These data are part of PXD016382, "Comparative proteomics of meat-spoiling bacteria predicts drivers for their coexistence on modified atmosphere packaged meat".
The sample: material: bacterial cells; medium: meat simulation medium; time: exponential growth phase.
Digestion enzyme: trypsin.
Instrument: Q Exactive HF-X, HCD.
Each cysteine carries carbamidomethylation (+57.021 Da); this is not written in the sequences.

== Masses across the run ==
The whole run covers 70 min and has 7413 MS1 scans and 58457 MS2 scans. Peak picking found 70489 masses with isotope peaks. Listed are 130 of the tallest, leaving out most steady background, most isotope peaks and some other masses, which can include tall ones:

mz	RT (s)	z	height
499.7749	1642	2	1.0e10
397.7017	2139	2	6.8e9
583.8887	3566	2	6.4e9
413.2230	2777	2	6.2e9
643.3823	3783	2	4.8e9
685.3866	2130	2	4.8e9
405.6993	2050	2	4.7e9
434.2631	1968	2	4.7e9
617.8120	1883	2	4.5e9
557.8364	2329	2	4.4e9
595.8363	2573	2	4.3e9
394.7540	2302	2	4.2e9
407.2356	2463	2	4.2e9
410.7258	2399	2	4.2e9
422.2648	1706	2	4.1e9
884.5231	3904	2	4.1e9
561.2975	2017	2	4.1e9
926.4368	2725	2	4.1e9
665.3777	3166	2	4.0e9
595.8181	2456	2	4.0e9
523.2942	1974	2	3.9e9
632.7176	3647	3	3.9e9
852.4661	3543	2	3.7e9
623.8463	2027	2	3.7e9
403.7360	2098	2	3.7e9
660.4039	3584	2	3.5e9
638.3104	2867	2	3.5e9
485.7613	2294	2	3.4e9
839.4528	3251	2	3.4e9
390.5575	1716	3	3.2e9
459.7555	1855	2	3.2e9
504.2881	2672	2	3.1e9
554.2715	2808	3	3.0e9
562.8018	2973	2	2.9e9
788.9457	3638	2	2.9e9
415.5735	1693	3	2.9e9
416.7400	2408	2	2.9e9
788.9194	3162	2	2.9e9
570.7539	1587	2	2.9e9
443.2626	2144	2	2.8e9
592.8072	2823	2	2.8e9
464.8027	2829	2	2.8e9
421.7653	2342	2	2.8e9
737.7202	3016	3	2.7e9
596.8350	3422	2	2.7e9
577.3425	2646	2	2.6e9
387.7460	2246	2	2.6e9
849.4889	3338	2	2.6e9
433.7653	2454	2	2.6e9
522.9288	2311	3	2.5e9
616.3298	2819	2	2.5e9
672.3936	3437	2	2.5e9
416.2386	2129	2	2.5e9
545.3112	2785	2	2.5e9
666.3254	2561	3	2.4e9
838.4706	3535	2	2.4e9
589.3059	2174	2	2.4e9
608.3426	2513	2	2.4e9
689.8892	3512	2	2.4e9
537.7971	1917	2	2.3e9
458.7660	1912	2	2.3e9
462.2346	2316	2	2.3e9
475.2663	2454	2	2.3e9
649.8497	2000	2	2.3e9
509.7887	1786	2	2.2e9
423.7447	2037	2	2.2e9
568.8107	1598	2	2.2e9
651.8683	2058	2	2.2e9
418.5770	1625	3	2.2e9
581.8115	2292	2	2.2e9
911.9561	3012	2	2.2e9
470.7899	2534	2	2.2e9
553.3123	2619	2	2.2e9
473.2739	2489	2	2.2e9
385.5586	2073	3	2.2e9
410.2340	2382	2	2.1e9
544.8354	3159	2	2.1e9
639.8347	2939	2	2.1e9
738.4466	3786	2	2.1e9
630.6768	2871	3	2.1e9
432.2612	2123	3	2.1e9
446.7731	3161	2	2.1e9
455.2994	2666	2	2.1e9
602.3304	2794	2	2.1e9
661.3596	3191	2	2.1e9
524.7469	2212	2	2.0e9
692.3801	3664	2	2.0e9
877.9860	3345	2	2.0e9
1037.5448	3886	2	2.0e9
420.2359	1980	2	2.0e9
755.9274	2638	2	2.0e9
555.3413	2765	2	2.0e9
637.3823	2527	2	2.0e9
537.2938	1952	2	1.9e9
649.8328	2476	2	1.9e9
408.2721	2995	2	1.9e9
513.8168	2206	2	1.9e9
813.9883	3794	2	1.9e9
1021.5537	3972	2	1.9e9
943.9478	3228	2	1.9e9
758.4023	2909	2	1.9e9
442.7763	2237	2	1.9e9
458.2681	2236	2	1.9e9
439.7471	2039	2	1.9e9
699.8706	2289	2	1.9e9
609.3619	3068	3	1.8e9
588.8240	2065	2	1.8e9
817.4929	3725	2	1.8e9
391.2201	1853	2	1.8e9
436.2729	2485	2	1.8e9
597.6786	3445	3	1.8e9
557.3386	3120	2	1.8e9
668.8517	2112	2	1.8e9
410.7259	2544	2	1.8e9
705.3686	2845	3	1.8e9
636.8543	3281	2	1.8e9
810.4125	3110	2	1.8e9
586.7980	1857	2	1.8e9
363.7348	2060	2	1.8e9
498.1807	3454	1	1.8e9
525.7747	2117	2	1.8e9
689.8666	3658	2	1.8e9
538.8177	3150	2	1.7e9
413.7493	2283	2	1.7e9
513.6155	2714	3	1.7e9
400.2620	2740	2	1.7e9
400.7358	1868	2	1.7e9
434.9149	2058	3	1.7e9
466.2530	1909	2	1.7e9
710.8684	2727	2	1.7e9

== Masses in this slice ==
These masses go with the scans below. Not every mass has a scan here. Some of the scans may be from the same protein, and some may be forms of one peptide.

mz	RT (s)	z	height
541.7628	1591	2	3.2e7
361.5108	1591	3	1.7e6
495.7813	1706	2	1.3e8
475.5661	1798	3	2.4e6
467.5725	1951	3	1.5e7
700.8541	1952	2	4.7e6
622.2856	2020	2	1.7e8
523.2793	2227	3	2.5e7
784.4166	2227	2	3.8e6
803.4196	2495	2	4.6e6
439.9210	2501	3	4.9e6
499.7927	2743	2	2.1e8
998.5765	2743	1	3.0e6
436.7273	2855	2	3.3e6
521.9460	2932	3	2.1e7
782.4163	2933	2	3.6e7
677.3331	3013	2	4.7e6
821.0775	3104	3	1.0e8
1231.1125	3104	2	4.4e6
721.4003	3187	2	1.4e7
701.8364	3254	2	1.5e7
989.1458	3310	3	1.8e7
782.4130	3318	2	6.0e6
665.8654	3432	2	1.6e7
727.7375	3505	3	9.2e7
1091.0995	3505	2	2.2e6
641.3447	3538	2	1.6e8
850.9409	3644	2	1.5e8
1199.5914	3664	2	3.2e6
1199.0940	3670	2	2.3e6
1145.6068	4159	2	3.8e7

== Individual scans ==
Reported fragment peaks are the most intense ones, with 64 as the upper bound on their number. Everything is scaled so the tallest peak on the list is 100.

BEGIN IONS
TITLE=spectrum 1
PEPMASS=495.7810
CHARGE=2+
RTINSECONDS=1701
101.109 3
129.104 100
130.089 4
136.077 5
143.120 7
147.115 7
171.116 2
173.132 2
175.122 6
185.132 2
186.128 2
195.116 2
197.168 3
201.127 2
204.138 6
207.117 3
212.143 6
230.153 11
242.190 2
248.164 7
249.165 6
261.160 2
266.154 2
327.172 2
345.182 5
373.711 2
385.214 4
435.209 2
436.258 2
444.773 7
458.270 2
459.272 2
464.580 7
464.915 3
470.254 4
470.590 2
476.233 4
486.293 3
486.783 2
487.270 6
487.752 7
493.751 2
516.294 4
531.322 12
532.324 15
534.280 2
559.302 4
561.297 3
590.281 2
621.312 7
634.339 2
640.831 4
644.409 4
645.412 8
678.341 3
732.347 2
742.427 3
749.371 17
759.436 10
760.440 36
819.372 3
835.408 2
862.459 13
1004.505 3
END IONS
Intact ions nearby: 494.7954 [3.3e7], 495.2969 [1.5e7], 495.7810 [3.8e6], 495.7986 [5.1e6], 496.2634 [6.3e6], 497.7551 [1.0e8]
Peptide: KLQSVMER
Probability: 90%
Identified fragments: a1 101.109 | y1 175.122 | b2 242.190 | y3 435.209 | precursor-NH3 2+ 487.270 | y4 534.280 | y5 621.312 | y6-NH3 732.347 | y6 749.371 | y7 862.459
Probably mixed in: TKDLPSVTK (2+, m/z 494.80): y1 147.115 | b2 230.153 | y2 248.164 | b3 345.182 | b4 458.270 | y5 531.322 | y6 644.409 | y7 759.436

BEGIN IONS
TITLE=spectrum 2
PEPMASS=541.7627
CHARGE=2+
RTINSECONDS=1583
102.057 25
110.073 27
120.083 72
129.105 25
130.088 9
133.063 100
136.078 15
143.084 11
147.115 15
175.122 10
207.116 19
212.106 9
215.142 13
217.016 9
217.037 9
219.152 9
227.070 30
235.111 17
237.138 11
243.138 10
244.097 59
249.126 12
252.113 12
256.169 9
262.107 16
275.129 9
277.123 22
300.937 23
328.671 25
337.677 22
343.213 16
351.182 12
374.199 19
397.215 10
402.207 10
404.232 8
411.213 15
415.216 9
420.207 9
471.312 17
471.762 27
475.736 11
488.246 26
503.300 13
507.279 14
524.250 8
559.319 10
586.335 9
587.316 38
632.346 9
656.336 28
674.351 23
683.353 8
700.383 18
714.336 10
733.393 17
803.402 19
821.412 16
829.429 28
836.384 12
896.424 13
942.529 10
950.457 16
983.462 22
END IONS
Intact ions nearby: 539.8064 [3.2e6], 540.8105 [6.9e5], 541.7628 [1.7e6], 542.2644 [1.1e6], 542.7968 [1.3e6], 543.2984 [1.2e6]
Peptide: VHHNVSFEN
Probability: 99%
Identified fragments: Imm-E 102.057 | Imm-H 110.073 | Imm-F 120.083 | y1 133.063 | int. SF-CO 207.116 | int. SF 235.111 | b2 237.138 | y2-H2O 244.097 | int. FE-CO 249.126 | int. HN 252.113 | y2 262.107 | int. HH 275.129 | int. FE 277.123 | b6-H2O 2+ 328.671 | b6 2+ 337.677 | int. HNV 351.182 | b3 374.199 | b7-H2O 2+ 402.207 | b7 2+ 411.213 | b8 2+ 475.736 | b4 488.246 | a5 559.319 | b5 587.316 | b6-H2O 656.336 | b6 674.351 | b7-H2O 803.402 | b7 821.412 | b8 950.457 | y8 983.462

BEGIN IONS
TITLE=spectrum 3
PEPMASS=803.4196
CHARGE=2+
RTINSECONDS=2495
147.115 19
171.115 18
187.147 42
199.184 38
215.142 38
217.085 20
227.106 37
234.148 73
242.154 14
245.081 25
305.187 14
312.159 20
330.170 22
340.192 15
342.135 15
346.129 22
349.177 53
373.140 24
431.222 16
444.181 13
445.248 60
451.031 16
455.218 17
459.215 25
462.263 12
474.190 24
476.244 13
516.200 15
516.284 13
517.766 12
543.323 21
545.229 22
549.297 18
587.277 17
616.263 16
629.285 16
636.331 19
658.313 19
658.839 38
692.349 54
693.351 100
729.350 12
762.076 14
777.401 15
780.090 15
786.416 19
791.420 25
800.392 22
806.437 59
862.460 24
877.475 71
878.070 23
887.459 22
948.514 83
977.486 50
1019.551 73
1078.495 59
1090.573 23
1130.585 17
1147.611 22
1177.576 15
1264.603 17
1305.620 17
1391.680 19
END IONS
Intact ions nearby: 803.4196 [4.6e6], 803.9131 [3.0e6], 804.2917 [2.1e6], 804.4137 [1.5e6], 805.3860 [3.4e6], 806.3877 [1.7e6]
Peptide: ITDEQAAALGSSLN(deam)SK
Probability: 99%
Identified fragments: y1 147.115 | int. LG 171.115 | a2 187.147 | b2 215.142 | int. TD 217.085 | y2 234.148 | int. ALG 242.154 | int. DE 245.081 | b3-H2O 312.159 | b3 330.170 | int. TDE 346.129 | y3 349.177 | int. DEQ 373.140 | a4 431.222 | int. DEQA 444.181 | b4 459.215 | y4 462.263 | int. TDEQ 474.190 | y5 549.297 | b5 587.277 | y6 636.331 | b6 658.313 | y7 693.351 | b7 729.350 | b8 800.392 | y8 806.437 | y9 877.475 | y10 948.514 | y11 1019.551 | y12-NH3 1130.585 | y12 1147.611 | y14 1391.680

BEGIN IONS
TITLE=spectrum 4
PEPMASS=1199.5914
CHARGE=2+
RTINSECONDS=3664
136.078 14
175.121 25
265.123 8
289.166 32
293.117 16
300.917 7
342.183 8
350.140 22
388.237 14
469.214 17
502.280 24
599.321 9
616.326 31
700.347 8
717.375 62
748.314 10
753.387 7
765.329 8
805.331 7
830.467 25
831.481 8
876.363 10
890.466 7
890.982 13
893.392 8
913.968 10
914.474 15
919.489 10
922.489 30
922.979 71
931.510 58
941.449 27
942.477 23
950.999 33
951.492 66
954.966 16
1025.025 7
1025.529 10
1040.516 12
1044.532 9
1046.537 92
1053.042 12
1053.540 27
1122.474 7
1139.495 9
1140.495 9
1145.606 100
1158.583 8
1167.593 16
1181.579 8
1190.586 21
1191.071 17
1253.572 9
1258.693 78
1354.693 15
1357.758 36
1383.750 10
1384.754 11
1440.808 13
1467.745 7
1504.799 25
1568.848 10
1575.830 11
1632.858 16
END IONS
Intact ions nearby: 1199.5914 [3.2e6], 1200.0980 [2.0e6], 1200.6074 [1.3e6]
Peptide: YEGFGPN(deam)GAM(ox)VIVDTLTNNVNR
Probability: 55%
Also possible: YEGFGPNGAM(ox)VIVDTLTNNVNR with an M+1 precursor (prob. 40%)
The 1 Da shift has two readings: isotope or deamidation.
Identified fragments under the best match: Imm-Y 136.078 | y1 175.121 | a2 265.123 | y2 289.166 | b2 293.117 | b3 350.140 | y3 388.237 | y4 502.280 | y5 616.326 | y6-NH3 700.347 | y6 717.375 | b8-H2O 805.331 | y7 830.467 | b9-H2O 876.363 | y17-CH4SO 2+ 890.982 | y17-H2O 2+ 913.968 | y8-NH3 914.474 | y18-CH4SO 2+ 919.489 | y17 2+ 922.979 | y8 931.510 | y18-H2O 2+ 942.477 | y18 2+ 951.492 | y19 2+ 1025.025 | y19 2+ 13C 1025.529 | y20-H2O 2+ 1044.532 | y9 1046.537 | y20 2+ 1053.540 | b11-H2O 1122.474 | b11 1140.495 | y10 1145.606 | precursor-CH4SO 2+ 1167.593 | precursor-H2O 2+ 1190.586 | precursor-NH3 2+ 1191.071 | b12 1253.572 | y11 1258.693 | y12 1357.758 | y13-CH4SO 1440.808 | y13 1504.799 | y14 1575.830 | y15 1632.858

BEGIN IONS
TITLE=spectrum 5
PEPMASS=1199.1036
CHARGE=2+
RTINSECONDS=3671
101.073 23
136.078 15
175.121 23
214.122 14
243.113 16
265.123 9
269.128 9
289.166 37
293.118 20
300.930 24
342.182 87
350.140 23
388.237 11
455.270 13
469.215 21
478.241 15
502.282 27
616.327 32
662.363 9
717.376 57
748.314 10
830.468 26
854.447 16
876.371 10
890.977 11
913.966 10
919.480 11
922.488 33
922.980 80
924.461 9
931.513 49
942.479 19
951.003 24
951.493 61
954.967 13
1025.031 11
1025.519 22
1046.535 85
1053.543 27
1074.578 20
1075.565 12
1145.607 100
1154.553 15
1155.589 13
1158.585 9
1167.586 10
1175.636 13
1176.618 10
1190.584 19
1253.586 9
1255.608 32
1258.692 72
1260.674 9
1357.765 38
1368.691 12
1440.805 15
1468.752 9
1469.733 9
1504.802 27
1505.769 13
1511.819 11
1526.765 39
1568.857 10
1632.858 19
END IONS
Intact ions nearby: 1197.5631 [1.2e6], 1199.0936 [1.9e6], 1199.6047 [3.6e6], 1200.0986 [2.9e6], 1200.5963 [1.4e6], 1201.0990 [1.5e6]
Peptide: YEGFGPNGAM(ox)VIVDTLTNNVNR
Probability: 99%
Identified fragments: Imm-Y 136.078 | y1 175.121 | int. NV 214.122 | int. NGA 243.113 | a2 265.123 | int. GPN 269.128 | y2 289.166 | b2 293.118 | b3 350.140 | y3 388.237 | y4 502.282 | y5 616.327 | y6 717.376 | b7-NH3 748.314 | y7 830.468 | b9-NH3 876.371 | y17-NH3 2+ 913.966 | y17 2+ 922.488 | y8 931.513 | y18-NH3 2+ 942.479 | y18 2+ 951.003 | y9 1046.535 | y10 1145.607 | precursor-NH3 2+ 1190.584 | y11 1258.692 | y12 1357.765 | y13-CH4SO 1440.805 | y13 1504.802 | y15-CH4SO 1568.857 | y15 1632.858

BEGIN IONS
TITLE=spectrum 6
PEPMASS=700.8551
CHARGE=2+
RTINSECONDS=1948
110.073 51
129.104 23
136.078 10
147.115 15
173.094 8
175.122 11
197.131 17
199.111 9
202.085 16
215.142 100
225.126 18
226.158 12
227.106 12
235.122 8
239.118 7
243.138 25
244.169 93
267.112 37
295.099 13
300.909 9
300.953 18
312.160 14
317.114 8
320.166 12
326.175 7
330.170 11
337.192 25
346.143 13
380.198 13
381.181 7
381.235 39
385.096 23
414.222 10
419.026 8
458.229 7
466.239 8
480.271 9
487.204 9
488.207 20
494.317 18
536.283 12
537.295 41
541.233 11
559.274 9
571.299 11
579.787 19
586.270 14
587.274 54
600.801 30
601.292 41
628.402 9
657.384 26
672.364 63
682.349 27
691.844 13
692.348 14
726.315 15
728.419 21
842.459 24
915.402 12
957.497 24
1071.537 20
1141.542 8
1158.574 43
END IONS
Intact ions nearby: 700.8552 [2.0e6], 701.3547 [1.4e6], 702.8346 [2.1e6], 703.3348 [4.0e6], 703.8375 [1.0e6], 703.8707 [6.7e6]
Peptide: ELSNDNAYIHPK
Probability: 99%
Identified fragments: Imm-H 110.073 | y1-H2O 129.104 | Imm-Y 136.078 | y1 147.115 | int. SN 202.085 | a2 215.142 | b2-H2O 225.126 | y2-H2O 226.158 | int. HP 235.122 | b2 243.138 | y2 244.169 | b3-H2O 312.160 | int. SND 317.114 | b3 330.170 | int. YIH 414.222 | y4 494.317 | b5-H2O 541.233 | y10 2+ 579.787 | y5 657.384 | precursor-H2O 2+ 691.844 | precursor-NH3 2+ 692.348 | b7-H2O 726.315 | y6 728.419 | y7 842.459 | y8 957.497 | y9 1071.537 | y10-NH3 1141.542 | y10 1158.574

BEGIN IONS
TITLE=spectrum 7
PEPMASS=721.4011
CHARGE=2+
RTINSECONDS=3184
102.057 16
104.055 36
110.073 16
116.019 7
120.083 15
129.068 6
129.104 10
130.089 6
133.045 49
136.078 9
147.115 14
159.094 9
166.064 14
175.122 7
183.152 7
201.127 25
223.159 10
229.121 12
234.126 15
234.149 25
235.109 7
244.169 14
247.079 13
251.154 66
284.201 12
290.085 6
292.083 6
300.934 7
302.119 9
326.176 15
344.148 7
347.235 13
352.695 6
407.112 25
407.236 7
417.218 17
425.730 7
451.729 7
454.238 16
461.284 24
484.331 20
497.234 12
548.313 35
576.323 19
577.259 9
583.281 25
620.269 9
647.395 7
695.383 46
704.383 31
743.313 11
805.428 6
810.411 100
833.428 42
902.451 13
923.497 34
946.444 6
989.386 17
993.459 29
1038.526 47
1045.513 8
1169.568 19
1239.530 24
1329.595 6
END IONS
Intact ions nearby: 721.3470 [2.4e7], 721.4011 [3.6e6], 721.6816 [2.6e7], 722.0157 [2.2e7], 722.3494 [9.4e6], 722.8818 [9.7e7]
Peptide: IGLLVM(ox)AYGTPYK
Probability: 90%
Identified fragments: Imm-M 104.055 | y1-H2O 129.104 | y1-NH3 130.089 | Imm-Y 136.078 | y1 147.115 | b3 284.201 | y3 407.236 | y8 946.444 | y9 1045.513

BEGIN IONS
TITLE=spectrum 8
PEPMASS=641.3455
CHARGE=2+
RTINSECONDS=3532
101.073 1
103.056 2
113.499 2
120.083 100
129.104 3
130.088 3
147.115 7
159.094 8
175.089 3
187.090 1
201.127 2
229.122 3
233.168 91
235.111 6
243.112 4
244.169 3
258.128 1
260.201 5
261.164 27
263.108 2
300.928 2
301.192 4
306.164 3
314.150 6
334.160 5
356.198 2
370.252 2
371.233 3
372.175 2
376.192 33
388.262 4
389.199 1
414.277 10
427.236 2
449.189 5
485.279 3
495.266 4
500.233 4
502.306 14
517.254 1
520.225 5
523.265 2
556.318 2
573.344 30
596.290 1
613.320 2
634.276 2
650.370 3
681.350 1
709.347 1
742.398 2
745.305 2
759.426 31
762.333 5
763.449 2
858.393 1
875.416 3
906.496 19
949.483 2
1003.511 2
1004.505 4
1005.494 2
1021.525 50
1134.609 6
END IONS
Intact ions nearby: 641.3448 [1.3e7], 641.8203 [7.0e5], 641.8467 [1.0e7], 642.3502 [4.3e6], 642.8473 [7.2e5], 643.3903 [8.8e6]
Peptide: FLDFWANQIK
Probability: 99%
Identified fragments: Imm-Q 101.073 | Imm-F 120.083 | y1-H2O 129.104 | y1-NH3 130.088 | y1 147.115 | Imm-W 159.094 | int. LD-CO 201.127 | int. LD 229.122 | a2 233.168 | int. DF-CO 235.111 | int. NQ 243.112 | int. WA 258.128 | y2 260.201 | b2 261.164 | int. DF 263.108 | int. FW-CO 306.164 | int. ANQ 314.150 | int. FW 334.160 | int. NQI 356.198 | y3-H2O 370.252 | y3-NH3 371.233 | int. WAN 372.175 | b3 376.192 | y3 388.262 | int. ANQI 427.236 | int. DFW 449.189 | y4-NH3 485.279 | a4 495.266 | int. WANQ 500.233 | y4 502.306 | int. DFWA 520.225 | b4 523.265 | y5-NH3 556.318 | y5 573.344 | a5 681.350 | b5 709.347 | y6-NH3 742.398 | y6 759.426 | y7 906.496 | y8-H2O 1003.511 | y8-NH3 1004.505 | y8 1021.525 | y9 1134.609

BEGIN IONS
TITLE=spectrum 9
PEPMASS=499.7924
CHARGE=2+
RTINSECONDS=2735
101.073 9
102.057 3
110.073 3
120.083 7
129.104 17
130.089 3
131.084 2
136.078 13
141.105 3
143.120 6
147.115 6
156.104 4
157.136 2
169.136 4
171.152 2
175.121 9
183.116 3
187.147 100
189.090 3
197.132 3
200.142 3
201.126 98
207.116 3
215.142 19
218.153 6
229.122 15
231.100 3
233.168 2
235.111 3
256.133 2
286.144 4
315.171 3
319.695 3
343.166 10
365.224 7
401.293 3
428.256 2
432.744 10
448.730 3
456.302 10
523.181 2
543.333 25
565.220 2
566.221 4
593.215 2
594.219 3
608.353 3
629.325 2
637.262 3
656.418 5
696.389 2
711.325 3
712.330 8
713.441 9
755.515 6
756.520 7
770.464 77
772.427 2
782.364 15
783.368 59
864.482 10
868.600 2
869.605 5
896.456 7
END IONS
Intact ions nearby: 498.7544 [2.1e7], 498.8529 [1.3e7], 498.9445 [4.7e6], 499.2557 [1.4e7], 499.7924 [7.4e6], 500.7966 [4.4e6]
Peptide: DIGGISPLAR
Probability: 99%
Identified fragments: y1 175.121 | a2 201.126 | b2 229.122 | b3 286.144 | a4 315.171 | b4 343.166 | y4 456.302 | y5 543.333 | y6 656.418 | y7 713.441 | y8 770.464

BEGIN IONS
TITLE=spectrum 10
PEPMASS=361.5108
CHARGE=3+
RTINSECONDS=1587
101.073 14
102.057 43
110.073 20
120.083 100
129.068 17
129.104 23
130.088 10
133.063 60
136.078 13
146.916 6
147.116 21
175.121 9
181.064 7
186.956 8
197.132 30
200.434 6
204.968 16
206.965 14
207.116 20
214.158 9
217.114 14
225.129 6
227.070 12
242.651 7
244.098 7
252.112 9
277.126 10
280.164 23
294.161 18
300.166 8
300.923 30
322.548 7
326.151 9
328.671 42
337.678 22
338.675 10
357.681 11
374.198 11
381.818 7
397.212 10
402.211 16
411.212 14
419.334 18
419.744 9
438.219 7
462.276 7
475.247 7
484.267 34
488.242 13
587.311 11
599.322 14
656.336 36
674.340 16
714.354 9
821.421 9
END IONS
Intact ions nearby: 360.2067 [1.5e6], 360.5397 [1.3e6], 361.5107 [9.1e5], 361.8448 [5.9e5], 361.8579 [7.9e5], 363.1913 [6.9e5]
Same neutral mass as scan 2, in a different charge state and at about the same time. Shared peaks include that scan's b3, b4, b5, b6, b6 2+, b7, b7 2+ and y1.
Peptide: VHHNVSFEN
Probability: 99%
Identified fragments: Imm-E 102.057 | Imm-H 110.073 | Imm-F 120.083 | y1 133.063 | y2-H2O 244.098 | b5 2+ 294.161 | b6-H2O 2+ 328.671 | b6 2+ 337.678 | b3 374.198 | b7-H2O 2+ 402.211 | b7 2+ 411.212 | b4 488.242 | b5 587.311 | b6-H2O 656.336 | b6 674.340 | b7 821.421

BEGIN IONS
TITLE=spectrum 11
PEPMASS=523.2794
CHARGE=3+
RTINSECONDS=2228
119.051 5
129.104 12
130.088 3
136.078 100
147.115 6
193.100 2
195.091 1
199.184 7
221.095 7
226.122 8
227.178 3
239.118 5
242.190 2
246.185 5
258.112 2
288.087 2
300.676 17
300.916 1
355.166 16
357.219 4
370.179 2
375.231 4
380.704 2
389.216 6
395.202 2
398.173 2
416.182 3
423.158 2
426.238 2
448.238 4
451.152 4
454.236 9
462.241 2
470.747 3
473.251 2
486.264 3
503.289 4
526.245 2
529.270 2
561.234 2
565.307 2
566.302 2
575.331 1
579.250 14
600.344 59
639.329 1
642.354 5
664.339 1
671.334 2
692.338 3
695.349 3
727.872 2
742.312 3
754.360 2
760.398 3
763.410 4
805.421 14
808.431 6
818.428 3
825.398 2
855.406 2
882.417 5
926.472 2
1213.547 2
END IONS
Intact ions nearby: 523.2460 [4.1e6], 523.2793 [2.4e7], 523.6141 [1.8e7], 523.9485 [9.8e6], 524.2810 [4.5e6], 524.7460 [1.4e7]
Peptide: ILKDGDYYPQEVK
Probability: 99%
Identified fragments: y1-H2O 129.104 | y1-NH3 130.088 | Imm-Y 136.078 | y1 147.115 | a2 199.184 | int. PQ 226.122 | b2 227.178 | int. LK 242.190 | y2 246.185 | int. QE 258.112 | int. DGD 288.087 | y5 2+ 300.676 | int. PQE 355.166 | y3-H2O 357.219 | y3 375.231 | int. KDGD 416.182 | int. DGDY 451.152 | int. PQEV 454.236 | y4-NH3 486.264 | y4 503.289 | y5 600.344 | b6 642.354 | y11 2+ 671.334 | y12 2+ 727.872 | y6 763.410 | b7 805.421 | y7 926.472 | y10 1213.547
Probably mixed in: YGADLMTM(ox)K (2+, m/z 523.25): b2 221.095 | y3 395.202 | y4 526.245 | y5 639.329 | y6 754.360 | y7 825.398 | y8 882.417

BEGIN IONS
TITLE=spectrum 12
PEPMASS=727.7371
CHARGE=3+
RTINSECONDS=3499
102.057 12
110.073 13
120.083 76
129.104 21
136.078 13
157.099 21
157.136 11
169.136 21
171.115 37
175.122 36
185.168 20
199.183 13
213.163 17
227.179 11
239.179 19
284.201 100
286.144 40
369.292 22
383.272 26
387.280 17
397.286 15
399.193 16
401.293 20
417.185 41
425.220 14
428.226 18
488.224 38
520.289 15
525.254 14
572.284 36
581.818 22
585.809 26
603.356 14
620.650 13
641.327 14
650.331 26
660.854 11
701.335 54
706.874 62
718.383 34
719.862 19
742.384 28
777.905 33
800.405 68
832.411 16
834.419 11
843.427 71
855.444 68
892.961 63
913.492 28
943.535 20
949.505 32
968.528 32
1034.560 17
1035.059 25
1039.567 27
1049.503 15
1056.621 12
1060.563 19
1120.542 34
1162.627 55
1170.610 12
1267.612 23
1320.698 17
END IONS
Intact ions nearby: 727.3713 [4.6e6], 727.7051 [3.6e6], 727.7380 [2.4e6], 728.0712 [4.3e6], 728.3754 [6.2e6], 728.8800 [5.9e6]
Peptide: IGLLVMAYGTPYKEEDILR
Probability: 99%
Identified fragments: Imm-E 102.057 | Imm-Y 136.078 | b2 171.115 | y1 175.122 | b3 284.201 | a4 369.292 | int. GLLV 383.272 | b4 397.286 | y3 401.293 | y9 2+ 581.818 | y11 2+ 660.854 | y12 2+ 742.384 | y13 2+ 777.905 | y14-H2O 2+ 834.419 | y14 2+ 843.427 | y15 2+ 892.961 | y16 2+ 949.505 | y18 2+ 1034.560 | y18 2+ 13C 1035.059 | y9 1162.627 | y11 1320.698
Probably mixed in: SELHPEINEAFIVEFYSR (3+, m/z 727.37): y3 425.220 | y5 701.335 | y6 800.405 | y7 913.492 | b9 1049.503 | y8 1060.563 | b10 1120.542 | b11 1267.612

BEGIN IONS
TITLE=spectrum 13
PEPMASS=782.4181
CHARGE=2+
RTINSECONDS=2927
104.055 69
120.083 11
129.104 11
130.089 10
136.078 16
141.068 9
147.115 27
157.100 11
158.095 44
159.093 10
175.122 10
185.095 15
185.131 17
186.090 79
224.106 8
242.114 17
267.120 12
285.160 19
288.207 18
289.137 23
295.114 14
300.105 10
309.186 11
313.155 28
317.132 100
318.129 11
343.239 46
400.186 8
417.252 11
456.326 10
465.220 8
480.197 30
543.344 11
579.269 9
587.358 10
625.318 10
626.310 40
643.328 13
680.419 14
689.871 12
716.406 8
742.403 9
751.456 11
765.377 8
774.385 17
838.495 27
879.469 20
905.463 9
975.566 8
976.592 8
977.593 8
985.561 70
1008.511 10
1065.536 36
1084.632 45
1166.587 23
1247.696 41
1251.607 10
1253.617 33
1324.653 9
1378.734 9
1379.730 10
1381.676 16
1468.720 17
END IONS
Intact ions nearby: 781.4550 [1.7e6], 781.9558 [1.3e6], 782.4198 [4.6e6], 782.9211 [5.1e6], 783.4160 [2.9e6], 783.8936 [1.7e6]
Peptide: NAMYVFSAHSLPVK
Probability: 99%
Identified fragments: Imm-M 104.055 | Imm-F 120.083 | y1-H2O 129.104 | y1-NH3 130.089 | Imm-Y 136.078 | y1 147.115 | a2 158.095 | b2 186.090 | int. MY-CO 267.120 | a3 289.137 | int. MY 295.114 | b3-NH3 300.105 | b3 317.132 | y3 343.239 | y4 456.326 | b4 480.197 | b5 579.269 | y6 680.419 | y12 2+ 689.871 | y7 751.456 | y8 838.495 | y9 985.561 | y10 1084.632 | y11 1247.696 | y12 1378.734 | y12 13C 1379.730

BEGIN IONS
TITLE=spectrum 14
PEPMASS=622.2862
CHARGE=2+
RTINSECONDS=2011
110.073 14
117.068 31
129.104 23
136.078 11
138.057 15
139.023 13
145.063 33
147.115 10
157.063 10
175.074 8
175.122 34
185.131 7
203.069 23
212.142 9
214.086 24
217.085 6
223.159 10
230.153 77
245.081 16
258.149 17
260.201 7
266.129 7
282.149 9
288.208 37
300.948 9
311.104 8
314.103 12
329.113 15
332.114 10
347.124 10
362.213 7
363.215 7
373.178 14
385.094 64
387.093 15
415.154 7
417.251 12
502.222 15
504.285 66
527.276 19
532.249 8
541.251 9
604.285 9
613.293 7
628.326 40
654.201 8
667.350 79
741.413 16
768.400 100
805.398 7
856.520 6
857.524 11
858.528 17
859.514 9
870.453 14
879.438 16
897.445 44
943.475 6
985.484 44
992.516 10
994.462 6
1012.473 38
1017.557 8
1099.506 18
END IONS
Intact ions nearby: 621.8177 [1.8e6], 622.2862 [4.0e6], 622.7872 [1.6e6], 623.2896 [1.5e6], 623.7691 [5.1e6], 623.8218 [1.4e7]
Peptide: GSSDETYSELR
Probability: 99%
Identified fragments: a2 117.068 | Imm-Y 136.078 | b2 145.063 | int. SS-H2O 157.063 | int. SS 175.074 | y1 175.122 | int. SD 203.069 | b3-H2O 214.086 | int. SE 217.085 | int. DE 245.081 | y2 288.208 | int. SDE-H2O 314.103 | b4-H2O 329.113 | int. SDE 332.114 | b4 347.124 | y3 417.251 | y4 504.285 | y9-H2O 2+ 541.251 | y5 667.350 | y6 768.400 | y7-H2O 879.438 | y7 897.445 | y8-H2O 994.462 | y8 1012.473 | y9 1099.506

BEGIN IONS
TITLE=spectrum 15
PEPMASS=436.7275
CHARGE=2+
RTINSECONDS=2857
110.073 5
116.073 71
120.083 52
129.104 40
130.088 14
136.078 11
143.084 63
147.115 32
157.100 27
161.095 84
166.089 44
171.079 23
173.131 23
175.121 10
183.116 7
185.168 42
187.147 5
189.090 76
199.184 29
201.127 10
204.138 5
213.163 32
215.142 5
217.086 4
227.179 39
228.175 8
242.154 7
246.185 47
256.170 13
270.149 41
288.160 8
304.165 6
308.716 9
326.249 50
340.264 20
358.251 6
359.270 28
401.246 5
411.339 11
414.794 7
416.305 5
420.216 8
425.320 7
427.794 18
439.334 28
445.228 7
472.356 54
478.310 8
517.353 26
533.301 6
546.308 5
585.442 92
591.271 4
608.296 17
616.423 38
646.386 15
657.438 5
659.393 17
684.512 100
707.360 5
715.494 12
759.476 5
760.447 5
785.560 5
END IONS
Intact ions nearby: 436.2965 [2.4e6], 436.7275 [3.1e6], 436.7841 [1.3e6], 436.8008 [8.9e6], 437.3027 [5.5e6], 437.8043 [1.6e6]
Peptide: unassigned

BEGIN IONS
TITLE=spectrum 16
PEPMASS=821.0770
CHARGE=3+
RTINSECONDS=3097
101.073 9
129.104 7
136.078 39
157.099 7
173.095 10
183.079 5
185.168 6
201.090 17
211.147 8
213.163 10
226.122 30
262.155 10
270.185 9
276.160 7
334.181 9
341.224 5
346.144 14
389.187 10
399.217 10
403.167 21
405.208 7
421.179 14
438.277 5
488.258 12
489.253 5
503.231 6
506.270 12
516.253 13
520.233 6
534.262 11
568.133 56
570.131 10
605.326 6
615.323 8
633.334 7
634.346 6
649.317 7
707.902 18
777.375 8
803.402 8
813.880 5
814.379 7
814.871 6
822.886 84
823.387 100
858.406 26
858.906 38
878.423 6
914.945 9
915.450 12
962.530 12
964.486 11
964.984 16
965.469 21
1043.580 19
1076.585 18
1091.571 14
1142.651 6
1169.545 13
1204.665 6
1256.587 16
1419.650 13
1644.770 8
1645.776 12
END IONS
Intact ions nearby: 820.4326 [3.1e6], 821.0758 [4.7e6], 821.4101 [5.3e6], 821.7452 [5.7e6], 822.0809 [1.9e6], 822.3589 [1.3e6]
Peptide: EAYGIVLAPQYSGFSTQSYHSR
Probability: 99%
Identified fragments: Imm-Q 101.073 | Imm-Y 136.078 | a2 173.095 | b2-H2O 183.079 | int. IV-CO 185.168 | b2 201.090 | int. IV 213.163 | int. PQ 226.122 | y2 262.155 | int. GIV 270.185 | int. YGI 334.181 | b3-H2O 346.144 | y6 2+ 389.187 | y3 399.217 | b4-H2O 403.167 | b4 421.179 | a5 506.270 | b5-H2O 516.253 | b5 534.262 | b6-H2O 615.323 | b6 633.334 | y5 649.317 | y6 777.375 | y14-H2O 2+ 813.880 | y14-NH3 2+ 814.379 | y14 2+ 822.886 | y14 2+ 13C 823.387 | y15 2+ 858.406 | y15 2+ 13C 858.906 | y7 878.423 | y16 2+ 914.945 | y16 2+ 13C 915.450 | y17 2+ 964.486 | y17 2+ 13C 964.984 | y8 965.469 | y10 1169.545 | y11 1256.587 | y12 1419.650 | y14 1644.770 | y14 13C 1645.776

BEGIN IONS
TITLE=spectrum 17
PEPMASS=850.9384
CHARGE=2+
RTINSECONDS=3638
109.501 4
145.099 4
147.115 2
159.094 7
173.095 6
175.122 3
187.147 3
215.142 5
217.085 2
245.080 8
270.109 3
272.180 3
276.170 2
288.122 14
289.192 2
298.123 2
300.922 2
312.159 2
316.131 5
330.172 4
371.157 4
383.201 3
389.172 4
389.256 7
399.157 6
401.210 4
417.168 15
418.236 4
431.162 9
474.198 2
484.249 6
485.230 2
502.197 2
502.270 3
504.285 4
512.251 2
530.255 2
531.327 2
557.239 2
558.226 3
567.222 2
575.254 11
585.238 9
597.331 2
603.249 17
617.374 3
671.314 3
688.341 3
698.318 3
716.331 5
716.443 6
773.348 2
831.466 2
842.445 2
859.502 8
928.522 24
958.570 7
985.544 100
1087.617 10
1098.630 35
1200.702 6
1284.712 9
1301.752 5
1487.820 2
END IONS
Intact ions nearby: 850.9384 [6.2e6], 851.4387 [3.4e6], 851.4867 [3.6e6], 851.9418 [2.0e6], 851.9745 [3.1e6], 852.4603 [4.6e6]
Peptide: TADEWIGPDVLDLTR
Probability: 99%
Identified fragments: a2 145.099 | Imm-W 159.094 | b2 173.095 | y1 175.122 | int. DE-CO 217.085 | int. DE 245.080 | b3-H2O 270.109 | y2 276.170 | b3 288.122 | int. EW-H2O 298.123 | int. PDV 312.159 | int. EW 316.131 | int. IGPD 383.201 | a4 389.172 | y3 389.256 | b4-H2O 399.157 | b4 417.168 | int. DEW 431.162 | int. ADEW 502.197 | y4 504.285 | a5 575.254 | b5-H2O 585.238 | b5 603.249 | y5 617.374 | a6 688.341 | b6-H2O 698.318 | b6 716.331 | y6 716.443 | y7 831.466 | y8 928.522 | y9 985.544 | y10 1098.630 | y11 1284.712
Probably mixed in: ITDATLEVSQLIEAAK (2+, m/z 851.48): y1 147.115 | b2 215.142 | y3 289.192 | b3 330.172 | b4 401.210 | y4 418.236 | y8 859.502 | y9 958.570 | y10 1087.617 | y11 1200.702 | y12 1301.752 | y14 1487.820

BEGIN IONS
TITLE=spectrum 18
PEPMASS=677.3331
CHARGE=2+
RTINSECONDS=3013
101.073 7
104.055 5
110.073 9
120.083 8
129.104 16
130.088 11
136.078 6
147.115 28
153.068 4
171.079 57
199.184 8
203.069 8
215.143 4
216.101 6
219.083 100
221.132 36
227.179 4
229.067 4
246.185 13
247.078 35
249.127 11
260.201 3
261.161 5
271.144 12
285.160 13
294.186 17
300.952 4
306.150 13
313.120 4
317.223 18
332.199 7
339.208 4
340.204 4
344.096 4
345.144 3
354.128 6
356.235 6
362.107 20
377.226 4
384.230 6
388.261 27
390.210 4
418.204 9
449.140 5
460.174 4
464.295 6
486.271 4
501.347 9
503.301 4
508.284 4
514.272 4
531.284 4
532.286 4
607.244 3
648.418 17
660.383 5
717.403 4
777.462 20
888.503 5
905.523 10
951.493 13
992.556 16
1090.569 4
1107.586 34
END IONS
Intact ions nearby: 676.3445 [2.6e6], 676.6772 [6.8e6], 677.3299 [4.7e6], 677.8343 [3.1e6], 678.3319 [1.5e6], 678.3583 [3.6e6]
Peptide: DMDSQEFIAAVK
Probability: 99%
Identified fragments: Imm-Q 101.073 | Imm-M 104.055 | Imm-F 120.083 | y1-H2O 129.104 | y1-NH3 130.088 | y1 147.115 | int. DS 203.069 | int. SQ 216.101 | a2 219.083 | b2-H2O 229.067 | y2 246.185 | b2 247.078 | int. FI 261.161 | y3 317.223 | int. FIA 332.199 | b3-H2O 344.096 | int. SQE 345.144 | b3 362.107 | y4 388.261 | int. EFI 390.210 | b4 449.140 | int. DSQE 460.174 | y5 501.347 | y6 648.418 | y7 777.462 | y8-NH3 888.503 | y8 905.523 | y9 992.556 | y10 1107.586

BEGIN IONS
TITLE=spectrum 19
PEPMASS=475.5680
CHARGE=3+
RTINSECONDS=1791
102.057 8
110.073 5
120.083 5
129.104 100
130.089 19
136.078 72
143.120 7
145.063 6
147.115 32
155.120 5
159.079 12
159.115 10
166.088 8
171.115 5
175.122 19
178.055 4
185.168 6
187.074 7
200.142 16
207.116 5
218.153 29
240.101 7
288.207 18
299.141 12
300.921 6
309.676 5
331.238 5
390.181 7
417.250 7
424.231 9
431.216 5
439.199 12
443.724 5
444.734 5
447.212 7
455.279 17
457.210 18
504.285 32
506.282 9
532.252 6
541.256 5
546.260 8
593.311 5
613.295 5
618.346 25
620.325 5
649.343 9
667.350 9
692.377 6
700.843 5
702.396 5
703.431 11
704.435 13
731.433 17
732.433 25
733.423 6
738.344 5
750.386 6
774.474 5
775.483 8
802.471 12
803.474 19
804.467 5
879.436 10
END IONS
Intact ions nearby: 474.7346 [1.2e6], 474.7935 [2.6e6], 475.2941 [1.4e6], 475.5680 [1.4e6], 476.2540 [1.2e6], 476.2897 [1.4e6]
Peptide: unknown

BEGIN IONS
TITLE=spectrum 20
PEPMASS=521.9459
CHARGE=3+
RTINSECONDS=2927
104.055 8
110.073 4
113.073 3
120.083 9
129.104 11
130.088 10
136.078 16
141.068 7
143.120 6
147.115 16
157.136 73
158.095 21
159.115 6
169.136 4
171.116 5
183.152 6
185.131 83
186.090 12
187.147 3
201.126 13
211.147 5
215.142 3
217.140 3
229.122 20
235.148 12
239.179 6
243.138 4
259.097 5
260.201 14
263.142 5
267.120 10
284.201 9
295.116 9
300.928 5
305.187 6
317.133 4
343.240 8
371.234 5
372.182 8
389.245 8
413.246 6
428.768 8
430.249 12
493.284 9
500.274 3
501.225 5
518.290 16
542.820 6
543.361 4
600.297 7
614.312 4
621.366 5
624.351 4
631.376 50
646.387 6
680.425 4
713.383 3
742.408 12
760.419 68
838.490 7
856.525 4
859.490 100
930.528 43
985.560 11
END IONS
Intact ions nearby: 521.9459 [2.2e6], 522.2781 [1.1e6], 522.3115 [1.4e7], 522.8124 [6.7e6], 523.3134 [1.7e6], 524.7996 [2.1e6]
Same neutral mass as scan 13, in a different charge state and at about the same time. The peaks in common include scan 13's b2, b3, y1, y3, y6, y8 and y9.
Peptide: NAMYVFSAHSLPVK
Probability: 99%
Identified fragments: Imm-M 104.055 | Imm-H 110.073 | Imm-F 120.083 | y1-H2O 129.104 | y1-NH3 130.088 | Imm-Y 136.078 | y1 147.115 | a2 158.095 | b2 186.090 | b3 317.133 | y3 343.240 | y9 2+ 493.284 | y10 2+ 542.820 | y5 543.361 | y11 2+ 624.351 | y6 680.425 | y8 838.490 | y9 985.560
Probably mixed in: LAVEIEELK (2+, m/z 522.31): b2 185.131 | y2 260.201 | b3 284.201 | y3 389.245 | b4 413.246 | y4 518.290 | y5 631.376 | y6 760.419 | y7 859.490 | y8 930.528

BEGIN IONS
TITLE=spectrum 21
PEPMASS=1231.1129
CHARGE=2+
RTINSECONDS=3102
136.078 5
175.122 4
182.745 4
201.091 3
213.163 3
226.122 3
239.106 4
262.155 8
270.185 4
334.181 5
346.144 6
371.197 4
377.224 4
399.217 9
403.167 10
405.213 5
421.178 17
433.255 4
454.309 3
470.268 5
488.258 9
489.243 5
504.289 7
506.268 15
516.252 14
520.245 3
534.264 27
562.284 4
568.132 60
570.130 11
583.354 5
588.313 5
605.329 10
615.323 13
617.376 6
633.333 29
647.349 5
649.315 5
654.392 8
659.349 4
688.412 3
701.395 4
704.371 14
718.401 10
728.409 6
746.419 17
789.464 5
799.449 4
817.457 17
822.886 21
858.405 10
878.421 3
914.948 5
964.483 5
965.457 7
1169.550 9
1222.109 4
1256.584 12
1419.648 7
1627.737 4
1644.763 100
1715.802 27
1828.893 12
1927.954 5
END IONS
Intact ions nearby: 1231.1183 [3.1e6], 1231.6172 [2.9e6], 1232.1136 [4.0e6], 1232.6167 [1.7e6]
Same neutral mass as scan 16, in a different charge state and at about the same time. The peaks in common include scan 16's y10, y11, y12, y14, y14 2+, y15 2+, y16 2+ and y17 2+.
Peptide: EAYGIVLAPQYSGFSTQSYHSR
Probability: 99%
Identified fragments: Imm-Y 136.078 | y1 175.122 | b2 201.091 | int. IV 213.163 | int. PQ 226.122 | y2 262.155 | int. GIV 270.185 | int. YGI 334.181 | b3-H2O 346.144 | y3 399.217 | b4-H2O 403.167 | b4 421.178 | a5 506.268 | b5-H2O 516.252 | b5 534.264 | y4 562.284 | b6-H2O 615.323 | b6 633.333 | y5 649.315 | b7-H2O 728.409 | b7 746.419 | a8 789.464 | b8-H2O 799.449 | b8 817.457 | y14 2+ 822.886 | y15 2+ 858.405 | y7 878.421 | y16 2+ 914.948 | y17 2+ 964.483 | y8 965.457 | y10 1169.550 | precursor-H2O 2+ 1222.109 | y11 1256.584 | y12 1419.648 | y14-NH3 1627.737 | y14 1644.763 | y15 1715.802 | y16 1828.893 | y17 1927.954

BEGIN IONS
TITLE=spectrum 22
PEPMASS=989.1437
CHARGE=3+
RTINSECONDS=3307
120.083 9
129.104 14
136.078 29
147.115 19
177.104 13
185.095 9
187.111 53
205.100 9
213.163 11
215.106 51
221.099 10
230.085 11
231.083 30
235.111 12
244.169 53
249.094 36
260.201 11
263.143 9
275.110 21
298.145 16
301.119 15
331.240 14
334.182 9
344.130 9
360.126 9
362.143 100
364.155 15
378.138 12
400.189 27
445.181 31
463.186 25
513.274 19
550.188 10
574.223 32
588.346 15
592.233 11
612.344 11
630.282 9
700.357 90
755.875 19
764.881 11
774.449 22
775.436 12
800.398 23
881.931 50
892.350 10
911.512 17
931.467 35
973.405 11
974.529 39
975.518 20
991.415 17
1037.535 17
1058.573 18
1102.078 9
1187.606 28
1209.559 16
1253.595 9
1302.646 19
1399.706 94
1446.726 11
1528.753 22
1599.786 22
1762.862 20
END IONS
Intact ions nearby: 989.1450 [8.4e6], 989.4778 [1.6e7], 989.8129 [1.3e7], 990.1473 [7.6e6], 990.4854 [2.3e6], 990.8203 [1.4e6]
Peptide: DVM(ox)TEGDQVIVYAEPEDFHSVQEALK
Probability: 99%
Identified fragments: Imm-F 120.083 | y1-H2O 129.104 | Imm-Y 136.078 | y1 147.115 | a2 187.111 | int. VI 213.163 | b2 215.106 | int. M(ox)T-CO 221.099 | int. M(ox)T-H2O 231.083 | int. YA 235.111 | int. M(ox)T 249.094 | y2 260.201 | int. VY 263.143 | b3-CH4SO 298.145 | int. GDQ 301.119 | y3 331.240 | int. VYA 334.182 | b3-H2O 344.130 | int. M(ox)TE-H2O 360.126 | b3 362.143 | int. YAE 364.155 | int. M(ox)TE 378.138 | int. GDQV 400.189 | b4-H2O 445.181 | b4 463.186 | b5-H2O 574.223 | y5 588.346 | b5 592.233 | y12 2+ 700.357 | y13-H2O 2+ 755.875 | y13 2+ 764.881 | y7 774.449 | y14 2+ 800.398 | y15 2+ 881.931 | b8 892.350 | y8 911.512 | y16 2+ 931.467 | b9-H2O 973.405 | b9 991.415 | y18 2+ 1037.535 | y9 1058.573 | y21 2+ 1187.606 | y11 1302.646 | y12 1399.706 | y13 1528.753 | y14 1599.786 | y15 1762.862

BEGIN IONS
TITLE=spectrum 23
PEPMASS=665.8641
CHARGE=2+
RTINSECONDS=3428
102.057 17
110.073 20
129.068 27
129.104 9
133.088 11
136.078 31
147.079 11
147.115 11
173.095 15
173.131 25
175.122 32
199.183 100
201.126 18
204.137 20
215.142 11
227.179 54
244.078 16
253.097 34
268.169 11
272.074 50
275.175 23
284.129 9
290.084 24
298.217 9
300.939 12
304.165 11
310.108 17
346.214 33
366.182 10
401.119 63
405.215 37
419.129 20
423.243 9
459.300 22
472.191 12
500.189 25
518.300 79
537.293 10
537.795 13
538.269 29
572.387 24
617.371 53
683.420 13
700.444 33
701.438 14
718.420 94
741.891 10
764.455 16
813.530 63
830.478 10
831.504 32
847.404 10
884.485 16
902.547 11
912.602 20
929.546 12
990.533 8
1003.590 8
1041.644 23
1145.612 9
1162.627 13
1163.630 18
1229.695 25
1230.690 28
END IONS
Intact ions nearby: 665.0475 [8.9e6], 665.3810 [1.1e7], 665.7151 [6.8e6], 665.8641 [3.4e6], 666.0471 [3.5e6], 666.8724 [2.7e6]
Peptide: ECEVLQLLAAGK
Probability: 99%
Identified fragments: a1 102.057 | y1-H2O 129.104 | y1 147.115 | y2 204.137 | b2-H2O 272.074 | y3 275.175 | b2 290.084 | y4 346.214 | b3-H2O 401.119 | b3 419.129 | y5 459.300 | b4-H2O 500.189 | y6 572.387 | y7-NH3 683.420 | y7 700.444 | y8 813.530 | y9 912.602 | y10 1041.644
Probably mixed in: LLATIHDPETALTVLTER (3+, m/z 665.05): y1 175.122 | b2 227.179 | b3 298.217 | y2 304.165 | y3 405.215 | y4 518.300 | y5 617.371 | y6 718.420 | y7 831.504 | y8 902.547 | b9 990.533 | y9 1003.590 | b11 1162.627 | y11 1229.695

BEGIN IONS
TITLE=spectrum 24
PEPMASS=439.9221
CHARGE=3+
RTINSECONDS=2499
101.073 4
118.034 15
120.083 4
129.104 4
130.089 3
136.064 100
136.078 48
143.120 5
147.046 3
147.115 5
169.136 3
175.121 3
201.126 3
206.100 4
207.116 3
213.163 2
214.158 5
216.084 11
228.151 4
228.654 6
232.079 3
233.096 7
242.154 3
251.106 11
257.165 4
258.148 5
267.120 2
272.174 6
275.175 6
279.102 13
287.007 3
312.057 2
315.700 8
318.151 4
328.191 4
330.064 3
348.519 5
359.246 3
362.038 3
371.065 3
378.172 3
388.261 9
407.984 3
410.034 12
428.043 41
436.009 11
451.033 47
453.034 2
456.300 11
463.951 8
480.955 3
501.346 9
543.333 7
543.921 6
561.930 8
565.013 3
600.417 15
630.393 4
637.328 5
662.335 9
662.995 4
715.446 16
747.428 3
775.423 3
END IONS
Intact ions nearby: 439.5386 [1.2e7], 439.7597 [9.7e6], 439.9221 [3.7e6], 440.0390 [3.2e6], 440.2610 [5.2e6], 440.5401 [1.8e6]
Compared with scan 9, this peptide measures about 319.17 Da heavier. Recurring here: scan 9's y1, y4 and y5. Moved by the same mass: scan 9's b4 to 662.335 (b6 here).
Peptide: YRDIGGISPLAR
Probability: 90%
Identified fragments: Imm-Y 136.078 | y1 175.121 | y2-H2O 228.151 | y4 2+ 228.654 | y5 2+ 272.174 | y3 359.246 | y4 456.300 | y5 543.333 | b6 662.335 | a7 747.428 | b7 775.423
Probably mixed in: YDVLLQK (2+, m/z 439.76): y1 147.115 | y2 275.175 | b2 279.102 | b3 378.172 | y3 388.261 | y4 501.346 | y5 600.417 | y6 715.446

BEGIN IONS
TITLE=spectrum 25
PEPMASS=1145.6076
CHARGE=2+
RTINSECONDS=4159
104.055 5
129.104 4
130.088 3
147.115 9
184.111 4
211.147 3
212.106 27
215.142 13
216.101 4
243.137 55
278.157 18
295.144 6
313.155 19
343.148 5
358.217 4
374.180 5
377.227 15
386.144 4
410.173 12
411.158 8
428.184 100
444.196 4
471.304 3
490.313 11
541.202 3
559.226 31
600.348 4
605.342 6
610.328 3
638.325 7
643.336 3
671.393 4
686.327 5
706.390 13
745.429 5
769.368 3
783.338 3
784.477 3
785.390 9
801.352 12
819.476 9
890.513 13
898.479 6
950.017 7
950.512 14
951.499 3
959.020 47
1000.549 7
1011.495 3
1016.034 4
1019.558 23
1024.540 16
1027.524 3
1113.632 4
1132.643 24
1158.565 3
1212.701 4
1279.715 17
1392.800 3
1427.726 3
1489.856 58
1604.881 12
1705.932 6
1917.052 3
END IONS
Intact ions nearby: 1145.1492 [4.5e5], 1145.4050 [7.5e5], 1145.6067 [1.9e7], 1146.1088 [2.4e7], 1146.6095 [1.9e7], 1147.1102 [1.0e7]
Peptide: LEMPNTDPLFIEALTDIVMK
Probability: 99%
Identified fragments: Imm-M 104.055 | y1-H2O 129.104 | y1-NH3 130.088 | y1 147.115 | int. PN-CO 184.111 | int. PL 211.147 | int. PN 212.106 | a2 215.142 | int. NT 216.101 | b2 243.137 | y2 278.157 | int. PNT-H2O 295.144 | int. PNT 313.155 | int. MPN 343.148 | int. PLF 358.217 | b3 374.180 | y3 377.227 | int. PNTD 428.184 | int. MPNT 444.196 | int. PLFI 471.304 | y4 490.313 | int. PLFIE 600.348 | y5 605.342 | int. PNTDPL 638.325 | b6 686.327 | y6 706.390 | y13 2+ 745.429 | b7-H2O 783.338 | b7 801.352 | y7 819.476 | y8 890.513 | y17-H2O 2+ 950.017 | y17-NH3 2+ 950.512 | y17 2+ 959.020 | b9 1011.495 | y18-NH3 2+ 1016.034 | y9 1019.558 | y18 2+ 1024.540 | y10 1132.643 | b10 1158.565 | y11 1279.715 | y12 1392.800 | y13 1489.856 | y14 1604.881 | y15 1705.932

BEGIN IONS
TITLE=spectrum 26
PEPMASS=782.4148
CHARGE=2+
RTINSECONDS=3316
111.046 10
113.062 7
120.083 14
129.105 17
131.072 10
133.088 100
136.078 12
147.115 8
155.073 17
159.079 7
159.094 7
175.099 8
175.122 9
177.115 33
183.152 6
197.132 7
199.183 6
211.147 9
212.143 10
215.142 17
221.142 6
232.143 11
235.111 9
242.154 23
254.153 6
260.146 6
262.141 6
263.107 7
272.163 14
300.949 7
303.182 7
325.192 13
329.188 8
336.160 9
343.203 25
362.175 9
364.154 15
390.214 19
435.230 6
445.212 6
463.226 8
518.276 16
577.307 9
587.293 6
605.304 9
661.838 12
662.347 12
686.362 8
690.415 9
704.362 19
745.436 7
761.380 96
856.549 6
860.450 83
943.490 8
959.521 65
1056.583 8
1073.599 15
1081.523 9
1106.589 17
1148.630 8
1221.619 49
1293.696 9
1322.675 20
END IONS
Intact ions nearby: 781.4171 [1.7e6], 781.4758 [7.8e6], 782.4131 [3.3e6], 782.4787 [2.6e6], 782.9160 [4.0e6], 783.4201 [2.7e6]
Peptide: AGITN(deam)FVVGWQSAGR
Probability: 99%
Identified fragments: Imm-F 120.083 | int. SA 159.079 | Imm-W 159.094 | y1 175.122 | int. IT-H2O 197.132 | int. IT 215.142 | y2 232.143 | int. N(deam)F-CO 235.111 | b3 242.154 | int. GIT-H2O 254.153 | int. N(deam)F 263.107 | int. GIT 272.163 | y3 303.182 | b4-H2O 325.192 | b4 343.203 | int. N(deam)FV 362.175 | int. TN(deam)F 364.154 | y4 390.214 | int. TN(deam)FV 463.226 | y5 518.276 | a6 577.307 | b6-H2O 587.293 | b6 605.304 | y12 2+ 661.838 | b7-H2O 686.362 | y7 761.380 | y9 959.521 | y10 1106.589 | y11 1221.619 | y12 1322.675

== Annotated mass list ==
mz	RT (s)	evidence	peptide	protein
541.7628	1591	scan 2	VHHNVSFEN	Probable transcriptional regulatory protein BTBSAS_20171 (A0A2X0RQ60)
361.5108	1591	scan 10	VHHNVSFEN	Probable transcriptional regulatory protein BTBSAS_20171 (A0A2X0RQ60)
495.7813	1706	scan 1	KLQSVMER	Probable transcriptional regulatory protein BTBSAS_20171 (A0A2X0RQ60)
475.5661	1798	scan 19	unknown	-
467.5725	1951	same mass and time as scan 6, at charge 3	ELSNDNAYIHPK	DNA-binding response regulator (A0A1D2LSY2)
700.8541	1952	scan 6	ELSNDNAYIHPK	DNA-binding response regulator (A0A1D2LSY2)
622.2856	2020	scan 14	GSSDETYSELR	Probable transcriptional regulatory protein BTBSAS_20171 (A0A2X0RQ60)
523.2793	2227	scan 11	ILKDGDYYPQEVK	hemH
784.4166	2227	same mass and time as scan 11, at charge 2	ILKDGDYYPQEVK	hemH
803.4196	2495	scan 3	ITDEQAAALGSSLN(deam)SK	hemH
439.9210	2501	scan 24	YRDIGGISPLAR	hemH
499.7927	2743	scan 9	DIGGISPLAR	hemH
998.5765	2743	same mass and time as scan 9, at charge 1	DIGGISPLAR	hemH
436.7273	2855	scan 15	unknown	-
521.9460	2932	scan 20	NAMYVFSAHSLPVK	hemH
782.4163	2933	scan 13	NAMYVFSAHSLPVK	hemH
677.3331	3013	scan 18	DMDSQEFIAAVK	DNA-binding response regulator (A0A1D2LSY2)
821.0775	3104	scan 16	EAYGIVLAPQYSGFSTQSYHSR	hemH
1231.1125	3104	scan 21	EAYGIVLAPQYSGFSTQSYHSR	hemH
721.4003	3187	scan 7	IGLLVM(ox)AYGTPYK	hemH
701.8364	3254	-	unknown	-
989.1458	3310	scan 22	DVM(ox)TEGDQVIVYAEPEDFHSVQEALK	Probable transcriptional regulatory protein BTBSAS_20171 (A0A2X0RQ60)
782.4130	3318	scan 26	AGITN(deam)FVVGWQSAGR	hemH
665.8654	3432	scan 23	ECEVLQLLAAGK	DNA-binding response regulator (A0A1D2LSY2)
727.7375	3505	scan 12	IGLLVMAYGTPYKEEDILR	hemH
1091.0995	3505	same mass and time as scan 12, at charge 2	IGLLVMAYGTPYKEEDILR	hemH
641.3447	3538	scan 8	FLDFWANQIK	hemH
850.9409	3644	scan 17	TADEWIGPDVLDLTR	hemH
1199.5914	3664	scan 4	YEGFGPN(deam)GAM(ox)VIVDTLTNNVNR (uncertain)	Probable transcriptional regulatory protein BTBSAS_20171 (A0A2X0RQ60)
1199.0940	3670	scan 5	YEGFGPNGAM(ox)VIVDTLTNNVNR	Probable transcriptional regulatory protein BTBSAS_20171 (A0A2X0RQ60)
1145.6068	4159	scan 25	LEMPNTDPLFIEALTDIVMK	hemH

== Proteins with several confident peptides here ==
- Scans 1, 2, 4, 5, 10, 14 and 22: 5 peptides of Probable transcriptional regulatory protein BTBSAS_20171 (BTBSAS_20171, A0A2X0RQ60). These scans cover residues 46-53, 73-105, 160-185 and 231-239 of its 239 residues.
- Scans 3, 7, 8, 9, 11, 12, 13, 16, 17, 20, 21, 24, 25 and 26: 12 peptides of Coproporphyrin III ferrochelatase (hemH, A0A2X0R689). These scans cover residues 4-22, 45-72, 105-126, 152-161, 174-200, 210-239 and 285-304 of its 310 residues.
- Scans 6, 18 and 23: 3 peptides of DNA-binding response regulator (CNY62_07035, A0A1D2LSY2). These scans cover residues 106-129 and 167-178 of its 226 residues.